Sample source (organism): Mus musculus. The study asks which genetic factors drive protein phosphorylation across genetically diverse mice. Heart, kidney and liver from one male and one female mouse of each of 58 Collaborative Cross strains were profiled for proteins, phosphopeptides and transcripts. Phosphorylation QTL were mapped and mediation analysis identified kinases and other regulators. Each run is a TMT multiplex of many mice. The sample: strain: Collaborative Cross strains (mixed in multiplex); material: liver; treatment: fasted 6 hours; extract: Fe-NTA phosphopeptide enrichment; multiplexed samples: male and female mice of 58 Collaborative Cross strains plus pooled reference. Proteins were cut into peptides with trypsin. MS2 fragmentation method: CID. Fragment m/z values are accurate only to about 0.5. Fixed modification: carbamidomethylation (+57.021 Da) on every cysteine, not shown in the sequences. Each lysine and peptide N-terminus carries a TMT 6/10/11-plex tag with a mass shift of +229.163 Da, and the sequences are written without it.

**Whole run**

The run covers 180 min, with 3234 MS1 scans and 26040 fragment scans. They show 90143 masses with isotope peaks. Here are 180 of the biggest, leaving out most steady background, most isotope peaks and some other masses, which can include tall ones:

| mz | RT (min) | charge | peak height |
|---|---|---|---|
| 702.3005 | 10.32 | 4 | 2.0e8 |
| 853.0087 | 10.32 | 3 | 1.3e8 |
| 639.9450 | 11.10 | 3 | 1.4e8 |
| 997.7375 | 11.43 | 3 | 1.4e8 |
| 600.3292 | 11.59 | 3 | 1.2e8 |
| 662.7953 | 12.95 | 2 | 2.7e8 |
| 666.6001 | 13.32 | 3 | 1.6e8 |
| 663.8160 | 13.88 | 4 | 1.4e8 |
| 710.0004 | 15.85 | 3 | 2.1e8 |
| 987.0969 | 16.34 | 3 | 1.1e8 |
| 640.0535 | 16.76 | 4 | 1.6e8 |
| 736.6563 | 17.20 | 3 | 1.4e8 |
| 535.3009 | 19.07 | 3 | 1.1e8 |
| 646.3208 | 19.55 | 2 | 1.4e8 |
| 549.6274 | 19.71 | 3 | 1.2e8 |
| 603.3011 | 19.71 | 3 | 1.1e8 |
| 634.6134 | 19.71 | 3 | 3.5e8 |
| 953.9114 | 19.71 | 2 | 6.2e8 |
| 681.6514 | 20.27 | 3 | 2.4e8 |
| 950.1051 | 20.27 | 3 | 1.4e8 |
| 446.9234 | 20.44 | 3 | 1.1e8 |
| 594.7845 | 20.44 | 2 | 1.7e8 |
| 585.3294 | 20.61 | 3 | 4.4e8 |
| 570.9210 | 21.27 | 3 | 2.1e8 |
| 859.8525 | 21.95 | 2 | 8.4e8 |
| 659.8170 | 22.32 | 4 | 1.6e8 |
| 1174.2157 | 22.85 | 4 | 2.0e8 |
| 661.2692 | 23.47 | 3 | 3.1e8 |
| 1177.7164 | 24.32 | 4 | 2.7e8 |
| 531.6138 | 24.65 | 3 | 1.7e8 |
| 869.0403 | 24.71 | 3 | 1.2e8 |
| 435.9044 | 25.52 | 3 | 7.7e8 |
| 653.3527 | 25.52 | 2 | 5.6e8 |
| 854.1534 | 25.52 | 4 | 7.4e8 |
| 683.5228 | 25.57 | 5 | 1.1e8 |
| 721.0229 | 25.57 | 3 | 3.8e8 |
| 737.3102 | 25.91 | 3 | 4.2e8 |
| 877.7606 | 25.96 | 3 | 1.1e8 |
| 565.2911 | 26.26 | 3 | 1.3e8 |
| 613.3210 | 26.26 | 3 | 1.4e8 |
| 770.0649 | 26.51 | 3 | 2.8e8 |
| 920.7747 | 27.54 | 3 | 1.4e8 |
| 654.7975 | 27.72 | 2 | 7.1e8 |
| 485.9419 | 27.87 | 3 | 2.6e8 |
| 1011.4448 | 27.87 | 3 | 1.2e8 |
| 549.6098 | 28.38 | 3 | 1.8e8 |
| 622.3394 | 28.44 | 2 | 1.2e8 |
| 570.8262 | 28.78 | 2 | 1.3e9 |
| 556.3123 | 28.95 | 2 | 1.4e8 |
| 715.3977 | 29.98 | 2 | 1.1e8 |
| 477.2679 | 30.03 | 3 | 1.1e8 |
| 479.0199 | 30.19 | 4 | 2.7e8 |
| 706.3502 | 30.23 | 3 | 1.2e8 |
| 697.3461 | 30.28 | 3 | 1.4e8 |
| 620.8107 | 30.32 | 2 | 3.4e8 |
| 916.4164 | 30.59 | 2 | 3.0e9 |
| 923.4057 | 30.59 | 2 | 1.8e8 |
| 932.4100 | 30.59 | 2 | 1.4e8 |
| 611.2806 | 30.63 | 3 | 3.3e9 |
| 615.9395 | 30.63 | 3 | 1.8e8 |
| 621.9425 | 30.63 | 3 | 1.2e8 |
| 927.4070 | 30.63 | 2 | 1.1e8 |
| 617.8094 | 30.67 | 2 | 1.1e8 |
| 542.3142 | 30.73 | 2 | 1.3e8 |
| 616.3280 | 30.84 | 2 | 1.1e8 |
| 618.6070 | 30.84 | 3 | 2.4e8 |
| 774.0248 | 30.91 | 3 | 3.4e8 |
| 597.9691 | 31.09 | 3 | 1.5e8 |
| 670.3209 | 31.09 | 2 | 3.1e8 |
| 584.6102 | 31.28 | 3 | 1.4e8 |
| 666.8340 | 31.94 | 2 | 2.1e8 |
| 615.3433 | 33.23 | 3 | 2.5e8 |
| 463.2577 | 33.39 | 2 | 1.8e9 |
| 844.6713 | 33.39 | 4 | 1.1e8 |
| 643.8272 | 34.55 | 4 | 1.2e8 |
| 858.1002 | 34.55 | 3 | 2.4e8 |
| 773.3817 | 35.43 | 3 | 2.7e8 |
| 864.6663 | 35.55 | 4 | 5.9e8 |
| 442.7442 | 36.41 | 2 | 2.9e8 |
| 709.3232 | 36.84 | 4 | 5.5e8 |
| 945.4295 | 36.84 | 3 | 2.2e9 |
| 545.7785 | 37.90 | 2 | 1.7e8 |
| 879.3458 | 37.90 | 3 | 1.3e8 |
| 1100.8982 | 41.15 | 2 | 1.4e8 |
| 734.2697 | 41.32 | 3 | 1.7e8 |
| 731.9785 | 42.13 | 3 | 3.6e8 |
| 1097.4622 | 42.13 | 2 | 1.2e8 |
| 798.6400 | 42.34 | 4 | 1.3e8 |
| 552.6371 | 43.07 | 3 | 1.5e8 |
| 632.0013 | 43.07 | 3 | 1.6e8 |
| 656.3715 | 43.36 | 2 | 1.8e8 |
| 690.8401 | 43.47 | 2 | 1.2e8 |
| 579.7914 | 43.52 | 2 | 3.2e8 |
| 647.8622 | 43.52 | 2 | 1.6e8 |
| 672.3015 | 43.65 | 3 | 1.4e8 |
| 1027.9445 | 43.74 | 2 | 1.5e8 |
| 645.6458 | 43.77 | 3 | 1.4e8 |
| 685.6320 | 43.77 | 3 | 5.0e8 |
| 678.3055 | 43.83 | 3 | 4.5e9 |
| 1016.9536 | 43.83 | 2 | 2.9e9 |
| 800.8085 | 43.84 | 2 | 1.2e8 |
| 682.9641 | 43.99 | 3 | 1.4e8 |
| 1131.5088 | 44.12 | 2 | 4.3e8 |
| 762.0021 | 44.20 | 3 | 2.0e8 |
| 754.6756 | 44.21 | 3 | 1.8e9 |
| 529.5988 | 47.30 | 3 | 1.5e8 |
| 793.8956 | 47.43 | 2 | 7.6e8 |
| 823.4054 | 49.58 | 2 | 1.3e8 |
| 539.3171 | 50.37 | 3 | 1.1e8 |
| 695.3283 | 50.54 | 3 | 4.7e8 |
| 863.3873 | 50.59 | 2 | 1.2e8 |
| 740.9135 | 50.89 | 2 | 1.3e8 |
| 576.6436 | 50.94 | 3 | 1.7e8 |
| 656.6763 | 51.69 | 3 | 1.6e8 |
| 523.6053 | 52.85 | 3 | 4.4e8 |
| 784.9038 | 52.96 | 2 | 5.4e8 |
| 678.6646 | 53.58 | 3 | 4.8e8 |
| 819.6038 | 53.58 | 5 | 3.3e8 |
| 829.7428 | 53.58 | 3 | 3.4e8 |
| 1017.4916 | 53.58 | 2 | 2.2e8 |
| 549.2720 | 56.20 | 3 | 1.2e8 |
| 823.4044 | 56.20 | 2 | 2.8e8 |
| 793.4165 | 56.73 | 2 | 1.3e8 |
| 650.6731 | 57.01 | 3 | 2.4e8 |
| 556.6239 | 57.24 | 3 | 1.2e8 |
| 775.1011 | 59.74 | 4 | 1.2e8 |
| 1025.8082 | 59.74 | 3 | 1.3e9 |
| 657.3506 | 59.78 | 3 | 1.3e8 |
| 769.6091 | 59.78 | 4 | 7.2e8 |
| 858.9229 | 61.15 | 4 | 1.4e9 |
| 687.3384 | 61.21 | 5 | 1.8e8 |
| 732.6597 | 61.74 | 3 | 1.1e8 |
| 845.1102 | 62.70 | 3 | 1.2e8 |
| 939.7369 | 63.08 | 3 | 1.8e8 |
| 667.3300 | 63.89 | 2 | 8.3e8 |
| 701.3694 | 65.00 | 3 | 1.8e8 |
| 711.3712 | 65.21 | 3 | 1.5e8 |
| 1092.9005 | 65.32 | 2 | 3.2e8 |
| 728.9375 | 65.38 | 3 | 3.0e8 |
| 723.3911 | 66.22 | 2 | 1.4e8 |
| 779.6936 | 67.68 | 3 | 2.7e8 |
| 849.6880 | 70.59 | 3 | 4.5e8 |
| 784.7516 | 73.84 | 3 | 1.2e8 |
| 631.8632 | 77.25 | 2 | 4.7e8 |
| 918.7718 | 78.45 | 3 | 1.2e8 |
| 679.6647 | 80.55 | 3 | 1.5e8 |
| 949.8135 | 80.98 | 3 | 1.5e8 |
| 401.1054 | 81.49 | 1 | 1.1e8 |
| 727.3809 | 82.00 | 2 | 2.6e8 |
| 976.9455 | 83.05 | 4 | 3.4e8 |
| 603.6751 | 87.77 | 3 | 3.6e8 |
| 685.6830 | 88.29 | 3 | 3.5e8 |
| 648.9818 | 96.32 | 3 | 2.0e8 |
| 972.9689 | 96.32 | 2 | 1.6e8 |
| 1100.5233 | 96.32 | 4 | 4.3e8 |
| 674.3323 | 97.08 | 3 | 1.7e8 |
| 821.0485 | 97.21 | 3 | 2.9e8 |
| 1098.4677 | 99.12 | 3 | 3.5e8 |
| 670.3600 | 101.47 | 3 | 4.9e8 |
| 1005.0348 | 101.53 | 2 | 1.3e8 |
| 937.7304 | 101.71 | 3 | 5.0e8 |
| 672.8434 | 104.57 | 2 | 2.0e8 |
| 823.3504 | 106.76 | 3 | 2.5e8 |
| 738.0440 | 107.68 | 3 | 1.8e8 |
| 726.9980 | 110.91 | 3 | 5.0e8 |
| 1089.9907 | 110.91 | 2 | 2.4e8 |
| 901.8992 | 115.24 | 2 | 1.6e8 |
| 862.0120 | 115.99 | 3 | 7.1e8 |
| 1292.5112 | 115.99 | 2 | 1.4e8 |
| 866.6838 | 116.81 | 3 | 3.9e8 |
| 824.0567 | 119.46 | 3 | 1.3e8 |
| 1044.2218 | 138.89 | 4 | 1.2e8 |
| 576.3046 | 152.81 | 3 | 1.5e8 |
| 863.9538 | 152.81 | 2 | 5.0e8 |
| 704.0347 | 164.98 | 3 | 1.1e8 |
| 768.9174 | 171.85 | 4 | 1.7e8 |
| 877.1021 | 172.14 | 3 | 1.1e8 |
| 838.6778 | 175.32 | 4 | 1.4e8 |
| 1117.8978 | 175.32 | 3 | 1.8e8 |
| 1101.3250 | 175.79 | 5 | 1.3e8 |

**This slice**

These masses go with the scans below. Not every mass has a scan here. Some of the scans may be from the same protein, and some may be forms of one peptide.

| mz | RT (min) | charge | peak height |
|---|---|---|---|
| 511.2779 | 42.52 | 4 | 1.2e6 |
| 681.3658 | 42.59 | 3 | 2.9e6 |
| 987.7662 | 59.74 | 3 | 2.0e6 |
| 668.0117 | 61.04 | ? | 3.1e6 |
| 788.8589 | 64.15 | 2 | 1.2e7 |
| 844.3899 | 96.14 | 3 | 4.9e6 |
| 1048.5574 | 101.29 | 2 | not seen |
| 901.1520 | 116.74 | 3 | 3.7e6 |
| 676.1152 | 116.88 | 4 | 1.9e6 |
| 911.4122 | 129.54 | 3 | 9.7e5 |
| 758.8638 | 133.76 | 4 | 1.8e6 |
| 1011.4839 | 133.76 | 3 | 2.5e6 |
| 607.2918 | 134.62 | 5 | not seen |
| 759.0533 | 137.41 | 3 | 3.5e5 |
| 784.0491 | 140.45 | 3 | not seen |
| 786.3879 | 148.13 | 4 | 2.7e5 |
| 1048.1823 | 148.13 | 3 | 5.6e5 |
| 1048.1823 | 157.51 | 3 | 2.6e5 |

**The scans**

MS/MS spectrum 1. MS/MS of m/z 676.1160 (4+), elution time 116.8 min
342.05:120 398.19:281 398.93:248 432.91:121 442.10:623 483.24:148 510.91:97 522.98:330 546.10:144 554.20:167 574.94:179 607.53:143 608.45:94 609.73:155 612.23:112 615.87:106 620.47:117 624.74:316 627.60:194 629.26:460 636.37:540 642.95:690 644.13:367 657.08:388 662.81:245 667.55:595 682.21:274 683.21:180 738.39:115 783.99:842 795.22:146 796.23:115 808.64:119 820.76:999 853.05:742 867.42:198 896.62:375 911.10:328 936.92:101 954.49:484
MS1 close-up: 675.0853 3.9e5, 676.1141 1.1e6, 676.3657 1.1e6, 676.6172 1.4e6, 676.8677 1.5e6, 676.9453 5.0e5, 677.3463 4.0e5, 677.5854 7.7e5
Peak labels: y11^2 at 629.26 | y14^3 at 522.98 | y15^2 at 867.42 | y16^3 at 607.53 | y17^3 at 636.37 | b3 at 483.24 | b4 at 554.20 | b5 at 682.21 | b15-H3PO4^2 at 808.64
Candidates, best first:
1. GPVAQLSSS(+79.97)PVLPNGHQPLLQPR | tentative, 60%
2. GPVAQLSS(+79.97)SPVLPNGHQPLLQPR | doubtful, 15%
3. GPVAQLS(+79.97)SSPVLPNGHQPLLQPR | doubtful, 15%
Source protein: WASH complex subunit 2 (Washc2, Q6PGL7)

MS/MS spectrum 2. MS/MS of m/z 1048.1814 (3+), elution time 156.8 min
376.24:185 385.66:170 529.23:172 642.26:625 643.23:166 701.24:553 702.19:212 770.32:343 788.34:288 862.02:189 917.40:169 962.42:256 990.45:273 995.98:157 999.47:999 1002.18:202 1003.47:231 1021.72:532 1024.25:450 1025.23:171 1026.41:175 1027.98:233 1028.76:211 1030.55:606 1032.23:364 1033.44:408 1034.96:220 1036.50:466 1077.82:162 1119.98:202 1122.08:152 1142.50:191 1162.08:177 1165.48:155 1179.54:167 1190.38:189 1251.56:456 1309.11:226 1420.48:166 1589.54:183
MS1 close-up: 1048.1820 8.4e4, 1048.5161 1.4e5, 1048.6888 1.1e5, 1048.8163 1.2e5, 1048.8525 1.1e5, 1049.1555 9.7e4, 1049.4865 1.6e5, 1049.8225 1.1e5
Peak labels: y1 at 376.24 | y4 at 701.24 | y5 at 788.34 | y7 at 962.42 | y15^2 at 862.02 | y18^2 at 1026.41 | b3 at 529.23 | b4 at 642.26 | b11 at 1420.48 | b16^2 at 917.40 | y5-H2O at 770.32 | y9-NH3 at 1179.54 | b10-H3PO4 or y22^2 at 1251.56 | b4 iso1 at 643.23 | y4 iso1 at 702.19
Candidates, best first:
1. EGLLPAS(+79.97)DQEAGGPSDIFSSSSPLDK | tentative, 60%
2. EGLLPASDQEAGGPS(+79.97)DIFSSSSPLDK | doubtful, 15%
3. EGLLPASDQEAGGPSDIFS(+79.97)SSSPLDK | doubtful, 10%
Source protein: WASH complex subunit 2 (Washc2, Q6PGL7)

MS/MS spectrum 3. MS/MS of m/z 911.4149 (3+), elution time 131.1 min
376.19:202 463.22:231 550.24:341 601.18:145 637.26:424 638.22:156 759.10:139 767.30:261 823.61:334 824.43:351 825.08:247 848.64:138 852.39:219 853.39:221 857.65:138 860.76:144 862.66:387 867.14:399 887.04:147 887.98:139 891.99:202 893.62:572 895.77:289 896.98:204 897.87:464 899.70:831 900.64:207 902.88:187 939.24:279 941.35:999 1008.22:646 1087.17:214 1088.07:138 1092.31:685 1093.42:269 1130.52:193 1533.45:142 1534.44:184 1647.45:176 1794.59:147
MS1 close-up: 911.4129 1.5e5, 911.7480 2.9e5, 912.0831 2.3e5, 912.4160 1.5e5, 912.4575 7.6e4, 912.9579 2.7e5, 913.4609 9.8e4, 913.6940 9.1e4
Peak labels: y1 at 376.19 | y2 at 463.22 | y3 at 550.24 | y4 at 637.26 | y6 at 852.39 | b11 at 1533.45 | b11^2 at 767.30 | b13^2 at 897.87 | b14^2 at 941.35 | b17^2 at 1092.31 | b13-H3PO4^2 at 848.64 | b14-H3PO4^2 at 891.99 | y13^2 or b12^2 at 823.61 | y4 iso1 at 638.22
Candidates, best first:
1. GLFS(+79.97)DEEDSEDLFSSQSSSK | leaning, 80%
2. GLFSDEEDS(+79.97)EDLFSSQSSSK | doubtful, 15%
Source protein: WASH complex subunit 2 (Washc2, Q6PGL7)

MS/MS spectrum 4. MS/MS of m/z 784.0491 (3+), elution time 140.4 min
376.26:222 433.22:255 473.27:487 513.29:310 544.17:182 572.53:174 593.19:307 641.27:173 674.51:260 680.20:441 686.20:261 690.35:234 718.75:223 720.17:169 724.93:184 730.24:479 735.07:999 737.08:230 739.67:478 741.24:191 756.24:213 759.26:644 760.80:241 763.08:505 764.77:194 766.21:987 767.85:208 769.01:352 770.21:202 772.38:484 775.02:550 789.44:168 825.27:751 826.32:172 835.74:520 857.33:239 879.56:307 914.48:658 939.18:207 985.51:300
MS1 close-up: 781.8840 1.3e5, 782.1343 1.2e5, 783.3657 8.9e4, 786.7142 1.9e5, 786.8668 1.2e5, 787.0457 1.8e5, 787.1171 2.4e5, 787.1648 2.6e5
Peak labels: y1 at 376.26 | y2 at 433.22 | y3 at 593.19 | y4 at 680.20 | y9^2 at 641.27 | y10^2 at 724.93 | b4 at 690.35 | b5 at 789.44 | b12^2 at 835.74 | b13^2 at 879.56 | b8-H3PO4^2 at 544.17 | b11-H3PO4^2 at 730.24 | b15-H3PO4^2 at 939.18
Candidates, best first:
1. EAFLVLS(+79.97)DEEDLSCGK | fairly confident, 95%
Source protein: Activating transcription factor 7-interacting protein 1 (Atf7ip, Q7TT18)

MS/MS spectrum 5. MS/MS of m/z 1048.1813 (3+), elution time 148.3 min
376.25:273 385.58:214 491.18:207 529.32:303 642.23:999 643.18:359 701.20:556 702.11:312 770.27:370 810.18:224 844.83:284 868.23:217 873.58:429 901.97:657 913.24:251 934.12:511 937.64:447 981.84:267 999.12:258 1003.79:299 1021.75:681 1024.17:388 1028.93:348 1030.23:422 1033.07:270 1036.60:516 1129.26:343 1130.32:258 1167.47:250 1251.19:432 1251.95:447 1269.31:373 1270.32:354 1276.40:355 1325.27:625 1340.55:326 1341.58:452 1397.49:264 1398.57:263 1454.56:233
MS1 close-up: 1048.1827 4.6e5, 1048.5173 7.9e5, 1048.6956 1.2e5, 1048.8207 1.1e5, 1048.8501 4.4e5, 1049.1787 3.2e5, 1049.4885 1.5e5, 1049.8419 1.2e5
Peak labels: y1 at 376.25 | y2 at 491.18 | y4 at 701.20 | y5 at 868.23 | y8 at 1129.26 | y9 at 1276.40 | y13^2 at 844.83 | y14^2 at 873.58 | y15^2 at 901.97 | y16^2 at 937.64 | y20^2 at 1167.47 | y22^2 at 1251.19 | b3 at 529.32 | b4 at 642.23 | b6 at 810.18 | b10 at 1269.31 | b11 at 1340.55 | b12 at 1397.49 | b13 at 1454.56 | b17^2 at 934.12 | y5-H3PO4 at 770.27 | y5-H3PO4^2 at 385.58 | b4 iso1 at 643.18 | y4 iso1 at 702.11 | y8 iso1 at 1130.32 | b10 iso1 at 1270.32 | b12 iso1 at 1398.57
Candidates, best first:
1. EGLLPASDQEAGGPSDIFSSSS(+79.97)PLDK | fairly confident, 90%
Source protein: WASH complex subunit 2 (Washc2, Q6PGL7)

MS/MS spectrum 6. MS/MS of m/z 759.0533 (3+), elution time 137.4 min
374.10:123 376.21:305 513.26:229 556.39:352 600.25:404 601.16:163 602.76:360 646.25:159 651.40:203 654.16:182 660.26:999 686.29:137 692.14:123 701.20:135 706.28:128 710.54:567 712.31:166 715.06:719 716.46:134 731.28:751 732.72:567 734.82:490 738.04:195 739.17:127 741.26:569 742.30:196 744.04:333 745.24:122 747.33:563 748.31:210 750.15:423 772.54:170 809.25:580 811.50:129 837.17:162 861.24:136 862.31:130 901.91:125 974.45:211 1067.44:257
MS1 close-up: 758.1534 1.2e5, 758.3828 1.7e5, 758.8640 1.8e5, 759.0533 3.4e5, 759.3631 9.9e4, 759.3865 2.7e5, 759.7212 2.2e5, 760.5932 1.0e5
Peak labels: y1 at 376.21 | y2 at 513.26 | y3 at 600.25 | y4 at 747.33 | y4^2 at 374.10 | y10^2 at 738.04 | y11^2 at 811.50 | y12^2 at 861.24 | b4 at 654.16 | b9-H3PO4^2 at 602.76 | y3 iso1 at 601.16 | y4 iso1 at 748.31
Candidates, best first:
1. S(+79.97)TGVFQDEELLFSHK | leaning, 65%
2. ST(+79.97)GVFQDEELLFSHK | doubtful, 35%
Source protein: WASH complex subunit 2 (Washc2, Q6PGL7)

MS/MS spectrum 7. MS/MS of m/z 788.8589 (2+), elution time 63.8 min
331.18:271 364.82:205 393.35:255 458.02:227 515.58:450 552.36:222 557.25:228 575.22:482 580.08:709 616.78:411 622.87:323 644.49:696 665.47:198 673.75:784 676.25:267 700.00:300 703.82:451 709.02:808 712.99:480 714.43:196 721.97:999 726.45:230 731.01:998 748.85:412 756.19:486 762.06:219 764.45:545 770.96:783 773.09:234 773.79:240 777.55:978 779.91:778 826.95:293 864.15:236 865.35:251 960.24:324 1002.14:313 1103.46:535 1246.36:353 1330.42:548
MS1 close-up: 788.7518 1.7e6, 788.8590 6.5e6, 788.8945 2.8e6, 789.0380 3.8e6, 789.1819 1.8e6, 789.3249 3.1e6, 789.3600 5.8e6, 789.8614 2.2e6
Peak labels: y6 at 712.99 | y9 at 1002.14 | y11 at 1246.36 | b1 at 331.18 | b3 at 575.22 | b4 at 676.25 | b6 at 864.15 | b10 at 1330.42 | b3-H2O at 557.25 | b9-H3PO4 at 1103.46 | precursor-H2O^2 at 779.91
Candidates, best first:
1. TPFTTSGS(+79.97)LENN | leaning, 75%
2. TPFTTS(+79.97)GSLENN | doubtful, 20%
Source protein: Cysteine dioxygenase type 1 (Cdo1, P60334)

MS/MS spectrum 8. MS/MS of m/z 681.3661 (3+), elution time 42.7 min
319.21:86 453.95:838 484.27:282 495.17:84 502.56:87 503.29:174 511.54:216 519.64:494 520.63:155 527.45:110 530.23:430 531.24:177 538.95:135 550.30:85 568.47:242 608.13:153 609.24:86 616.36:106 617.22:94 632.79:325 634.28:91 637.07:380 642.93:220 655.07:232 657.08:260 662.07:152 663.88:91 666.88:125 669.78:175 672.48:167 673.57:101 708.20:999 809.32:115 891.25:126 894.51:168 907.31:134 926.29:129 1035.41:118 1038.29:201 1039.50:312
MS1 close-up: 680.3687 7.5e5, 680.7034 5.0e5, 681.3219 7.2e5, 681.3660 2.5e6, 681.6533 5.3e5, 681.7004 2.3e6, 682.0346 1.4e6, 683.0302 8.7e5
Peak labels: y3 at 530.23 | y6 at 907.31 | y7^2 at 502.56 | y10^2 at 657.08 | b7 at 1038.29 | b7^2 at 519.64 | b8^2 at 568.47 | b11-H3PO4^2 at 708.20 | y7-H3PO4^2 or y6^2 at 453.95 | y6-H3PO4 or b5-H2O at 809.32 | y3 iso1 at 531.24
Candidates, best first:
1. RQESPPNPPIS(+79.97)PGK | fairly confident, 90%
Source protein: Activating transcription factor 7-interacting protein 1 (Atf7ip, Q7TT18)

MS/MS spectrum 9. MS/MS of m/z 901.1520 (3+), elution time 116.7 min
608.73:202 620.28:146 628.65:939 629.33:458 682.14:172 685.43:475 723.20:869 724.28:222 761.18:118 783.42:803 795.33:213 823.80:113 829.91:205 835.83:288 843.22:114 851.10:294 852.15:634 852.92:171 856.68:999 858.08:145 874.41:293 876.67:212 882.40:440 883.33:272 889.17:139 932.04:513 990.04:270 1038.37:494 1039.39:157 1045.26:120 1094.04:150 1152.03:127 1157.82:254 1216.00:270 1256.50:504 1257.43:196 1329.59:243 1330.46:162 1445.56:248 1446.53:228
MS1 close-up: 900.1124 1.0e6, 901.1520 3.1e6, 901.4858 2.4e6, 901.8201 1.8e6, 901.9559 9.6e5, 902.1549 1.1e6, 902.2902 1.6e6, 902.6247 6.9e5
Peak labels: y11 at 1256.50 | y11^2 at 628.65 | y12^2 at 685.43 | y14^2 at 783.42 | b5 at 682.14 | b6 at 795.33 | b7 at 882.40 | b12 at 1445.56 | b17^2 at 990.04 | b20^2 at 1152.03 | b21^2 at 1216.00 | y6 or b12^2 at 723.20 | b18^2 or b9-H3PO4 at 1038.37 | b7 iso1 at 883.33 | y11 iso1 at 1257.43 | b12 iso1 at 1446.53
Candidates, best first:
1. GPVAQLSSS(+79.97)PVLPNGHQPLLQPR | leaning, 80%
2. GPVAQLSS(+79.97)SPVLPNGHQPLLQPR | doubtful, 15%
Source protein: WASH complex subunit 2 (Washc2, Q6PGL7)

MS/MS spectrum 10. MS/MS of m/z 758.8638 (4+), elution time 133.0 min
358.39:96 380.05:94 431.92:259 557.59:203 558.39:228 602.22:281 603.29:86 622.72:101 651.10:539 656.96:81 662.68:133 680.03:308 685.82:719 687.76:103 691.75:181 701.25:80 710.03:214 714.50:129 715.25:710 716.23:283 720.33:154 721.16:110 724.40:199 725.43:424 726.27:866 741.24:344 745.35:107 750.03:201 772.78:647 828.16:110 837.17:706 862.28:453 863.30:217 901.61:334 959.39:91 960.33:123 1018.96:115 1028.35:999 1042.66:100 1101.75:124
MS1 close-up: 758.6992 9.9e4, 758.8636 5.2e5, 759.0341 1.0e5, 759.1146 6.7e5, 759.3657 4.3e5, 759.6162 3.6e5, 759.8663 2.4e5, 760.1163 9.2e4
Peak labels: y4 at 701.25 | y11^2 at 772.78 | y12^2 at 837.17 | y15^2 at 1042.66 | y16^3 at 724.40 | b4 at 602.22 | b5 at 715.25 | b6 at 862.28 | b11^2 at 745.35 | b14^2 at 960.33 | y13^2 or y21^3 at 901.61 | b4 iso1 at 603.29 | b5 iso1 at 716.23 | b6 iso1 at 863.30
Candidates, best first:
1. TSALLFSS(+79.97)DEEDQWNIADSHTK | tentative, 55%
2. TSALLFS(+79.97)SDEEDQWNIADSHTK | tentative, 40%
Source protein: WASH complex subunit 2 (Washc2, Q6PGL7)

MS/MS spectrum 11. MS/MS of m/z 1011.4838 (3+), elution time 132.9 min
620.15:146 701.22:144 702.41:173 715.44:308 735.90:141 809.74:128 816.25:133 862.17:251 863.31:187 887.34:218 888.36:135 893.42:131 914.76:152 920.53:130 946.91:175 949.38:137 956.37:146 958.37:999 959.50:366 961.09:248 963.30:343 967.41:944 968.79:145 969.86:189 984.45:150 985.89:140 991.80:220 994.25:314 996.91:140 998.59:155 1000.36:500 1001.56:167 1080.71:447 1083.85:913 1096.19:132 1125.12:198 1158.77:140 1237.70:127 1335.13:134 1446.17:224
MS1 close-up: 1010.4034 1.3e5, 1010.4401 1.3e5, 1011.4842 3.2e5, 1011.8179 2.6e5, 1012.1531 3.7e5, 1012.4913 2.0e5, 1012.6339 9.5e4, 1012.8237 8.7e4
Peak labels: y4 at 701.22 | y5 at 816.25 | y6 at 887.34 | y7 at 1000.36 | b5 at 715.44 | b7 at 949.38 | y6 iso1 at 888.36
Candidates, best first:
1. TSALLFSS(+79.97)DEEDQWNIADSHTK | tentative, 55%
2. TSALLFS(+79.97)SDEEDQWNIADSHTK | doubtful, 25%
3. TSALLFSSDEEDQWNIADS(+79.97)HTK | doubtful, 5%
Source protein: WASH complex subunit 2 (Washc2, Q6PGL7)

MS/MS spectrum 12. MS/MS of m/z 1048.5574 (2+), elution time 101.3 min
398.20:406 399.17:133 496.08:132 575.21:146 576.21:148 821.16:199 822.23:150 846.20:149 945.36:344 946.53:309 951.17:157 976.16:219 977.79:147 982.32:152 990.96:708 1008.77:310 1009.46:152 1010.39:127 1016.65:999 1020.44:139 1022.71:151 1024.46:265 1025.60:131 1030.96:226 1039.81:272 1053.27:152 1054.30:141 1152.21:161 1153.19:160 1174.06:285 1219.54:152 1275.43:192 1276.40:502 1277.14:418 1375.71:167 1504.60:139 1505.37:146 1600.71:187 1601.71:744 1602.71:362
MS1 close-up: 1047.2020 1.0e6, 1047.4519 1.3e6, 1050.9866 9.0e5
Peak labels: y3 at 575.21 | y6 at 846.20 | y7 at 945.36 | y11 at 1275.43 | y14 at 1600.71 | b2 at 496.08 | b5 at 821.16 | b2-H3PO4 at 398.20 | b9-H3PO4 at 1053.27 | b2-H3PO4 iso1 at 399.17
Candidates, best first:
1. VS(+79.97)PEVGSADVASIAQK | fairly confident, 90%
Source protein: WASH complex subunit 2 (Washc2, Q6PGL7)

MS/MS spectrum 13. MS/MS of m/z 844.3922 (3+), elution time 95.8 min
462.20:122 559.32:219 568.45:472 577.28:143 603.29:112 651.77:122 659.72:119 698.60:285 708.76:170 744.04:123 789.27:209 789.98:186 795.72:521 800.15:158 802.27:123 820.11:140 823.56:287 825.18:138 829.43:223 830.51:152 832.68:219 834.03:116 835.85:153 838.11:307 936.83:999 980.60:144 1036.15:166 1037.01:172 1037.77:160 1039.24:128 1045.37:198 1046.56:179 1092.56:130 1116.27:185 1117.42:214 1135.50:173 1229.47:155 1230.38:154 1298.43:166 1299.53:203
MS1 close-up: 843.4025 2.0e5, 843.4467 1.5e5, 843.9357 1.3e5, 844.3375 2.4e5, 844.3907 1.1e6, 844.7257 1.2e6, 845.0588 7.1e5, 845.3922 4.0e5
Peak labels: y4 at 462.20 | y5 at 577.28 | y7 at 838.11 | y10^2 at 568.45 | y11^2 at 651.77 | y12^2 at 708.76 | y13^2 at 744.04 | b5 at 829.43 | b7 at 1045.37 | b8 at 1116.27 | b9 at 1229.47 | b10-H3PO4 at 1298.43 | b10^2 or b11-H3PO4^2 at 698.60 | y10 or b18^2 at 1135.50 | b5 iso1 at 830.51
Candidates, best first:
1. QEDLNSEALS(+79.97)PSITCDLSSR | fairly confident, 85%
Source protein: Activating transcription factor 7-interacting protein 1 (Atf7ip, Q7TT18)

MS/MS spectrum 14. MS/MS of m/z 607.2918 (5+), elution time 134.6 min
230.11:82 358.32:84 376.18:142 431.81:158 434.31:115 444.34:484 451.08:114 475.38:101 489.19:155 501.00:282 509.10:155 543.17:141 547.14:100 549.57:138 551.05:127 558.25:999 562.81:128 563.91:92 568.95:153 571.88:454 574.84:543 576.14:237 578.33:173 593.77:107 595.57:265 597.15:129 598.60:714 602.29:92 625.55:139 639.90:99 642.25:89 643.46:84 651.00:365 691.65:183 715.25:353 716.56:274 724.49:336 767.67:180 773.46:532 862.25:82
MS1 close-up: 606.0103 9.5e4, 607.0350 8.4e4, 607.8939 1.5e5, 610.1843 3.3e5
Peak labels: y1 at 376.18 | y6^2 at 444.34 | y7^2 at 501.00 | y9^2 at 651.00 | y14^3 at 639.90 | y16^3 at 724.49 | y17^3 at 773.46 | b3 at 489.19 | b4 at 602.29 | b5 at 715.25 | b6 at 862.25 | b5^2 or y1-H2O at 358.32 | y12^3 or y8^2 at 558.25
Candidates, best first:
1. TSALLFSS(+79.97)DEEDQWNIADSHTK | tentative, 45%
2. TSALLFS(+79.97)SDEEDQWNIADSHTK | doubtful, 20%
3. TSALLFSSDEEDQWNIADS(+79.97)HTK | doubtful, 10%
4. TSALLFSSDEEDQWNIADSHT(+79.97)K | doubtful, 5%
Source protein: WASH complex subunit 2 (Washc2, Q6PGL7)

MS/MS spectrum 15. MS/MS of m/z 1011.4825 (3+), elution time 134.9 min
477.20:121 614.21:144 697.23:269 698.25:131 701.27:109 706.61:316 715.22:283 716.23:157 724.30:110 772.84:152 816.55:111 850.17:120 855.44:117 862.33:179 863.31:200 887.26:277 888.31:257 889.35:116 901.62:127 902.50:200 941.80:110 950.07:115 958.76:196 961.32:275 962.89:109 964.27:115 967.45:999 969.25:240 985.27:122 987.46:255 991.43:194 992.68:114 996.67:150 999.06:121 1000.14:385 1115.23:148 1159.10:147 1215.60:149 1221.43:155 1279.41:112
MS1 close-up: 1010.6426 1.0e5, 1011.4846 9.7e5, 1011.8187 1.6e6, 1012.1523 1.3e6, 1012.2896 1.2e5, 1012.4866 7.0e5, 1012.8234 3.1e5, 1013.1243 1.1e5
Peak labels: y2 at 477.20 | y3 at 614.21 | y4 at 701.27 | y6 at 887.26 | y7 at 1000.14 | y14^2 at 958.76 | y16^3 at 724.30 | b5 at 715.22 | b6 at 862.33 | b5-H2O at 697.23 | b5-H2O iso1 at 698.25 | b5 iso1 at 716.23
Candidates, best first:
1. TSALLFSS(+79.97)DEEDQWNIADSHTK | tentative, 50%
2. TSALLFS(+79.97)SDEEDQWNIADSHTK | doubtful, 35%
3. TS(+79.97)ALLFSSDEEDQWNIADSHTK | doubtful, 5%
Source protein: WASH complex subunit 2 (Washc2, Q6PGL7)

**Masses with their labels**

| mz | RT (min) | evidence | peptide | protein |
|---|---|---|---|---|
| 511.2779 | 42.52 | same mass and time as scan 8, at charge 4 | RQESPPNPPIS(+79.97)PGK | Atf7ip |
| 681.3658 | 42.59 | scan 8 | RQESPPNPPIS(+79.97)PGK | Atf7ip |
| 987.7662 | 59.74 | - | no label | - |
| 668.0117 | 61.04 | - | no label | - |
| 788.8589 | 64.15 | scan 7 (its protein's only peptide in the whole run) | TPFTTSGS(+79.97)LENN (site uncertain) | Cdo1 (rests on one peptide) |
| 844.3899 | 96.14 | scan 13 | QEDLNSEALS(+79.97)PSITCDLSSR | Atf7ip |
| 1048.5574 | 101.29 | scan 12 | VS(+79.97)PEVGSADVASIAQK | Washc2 |
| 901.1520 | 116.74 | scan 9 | GPVAQLSSS(+79.97)PVLPNGHQPLLQPR (site uncertain) | Washc2 |
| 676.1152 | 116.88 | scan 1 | GPVAQLSSS(+79.97)PVLPNGHQPLLQPR (site uncertain) | Washc2 |
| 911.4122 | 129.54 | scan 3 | GLFS(+79.97)DEEDSEDLFSSQSSSK (site uncertain) | Washc2 |
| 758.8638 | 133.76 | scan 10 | TSALLFSS(+79.97)DEEDQWNIADSHTK (site uncertain) | Washc2 |
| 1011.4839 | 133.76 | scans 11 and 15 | TSALLFSS(+79.97)DEEDQWNIADSHTK (site uncertain) | Washc2 |
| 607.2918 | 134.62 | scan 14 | TSALLFSS(+79.97)DEEDQWNIADSHTK (site uncertain) | Washc2 |
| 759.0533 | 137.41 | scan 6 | S(+79.97)TGVFQDEELLFSHK (site uncertain) | Washc2 |
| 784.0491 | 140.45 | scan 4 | EAFLVLS(+79.97)DEEDLSCGK | Atf7ip |
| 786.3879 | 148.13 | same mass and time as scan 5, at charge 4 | EGLLPASDQEAGGPSDIFSSSS(+79.97)PLDK | Washc2 |
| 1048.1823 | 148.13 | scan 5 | EGLLPASDQEAGGPSDIFSSSS(+79.97)PLDK | Washc2 |
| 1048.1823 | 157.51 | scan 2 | EGLLPAS(+79.97)DQEAGGPSDIFSSSSPLDK (site uncertain) | Washc2 |

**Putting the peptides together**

- Scans 1, 2, 3, 5, 6, 9, 10, 11, 12, 14 and 15: 6 peptides of WASH complex subunit 2 (Washc2, Q6PGL7). These scans cover residues 530-549, 607-628, 746-787, 832-846 and 1059-1081 of its 1334 residues.
- Scans 4, 8 and 13: 3 peptides of Activating transcription factor 7-interacting protein 1 (Atf7ip, Q7TT18). These scans cover residues 103-122, 527-542 and 697-710 of its 1306 residues.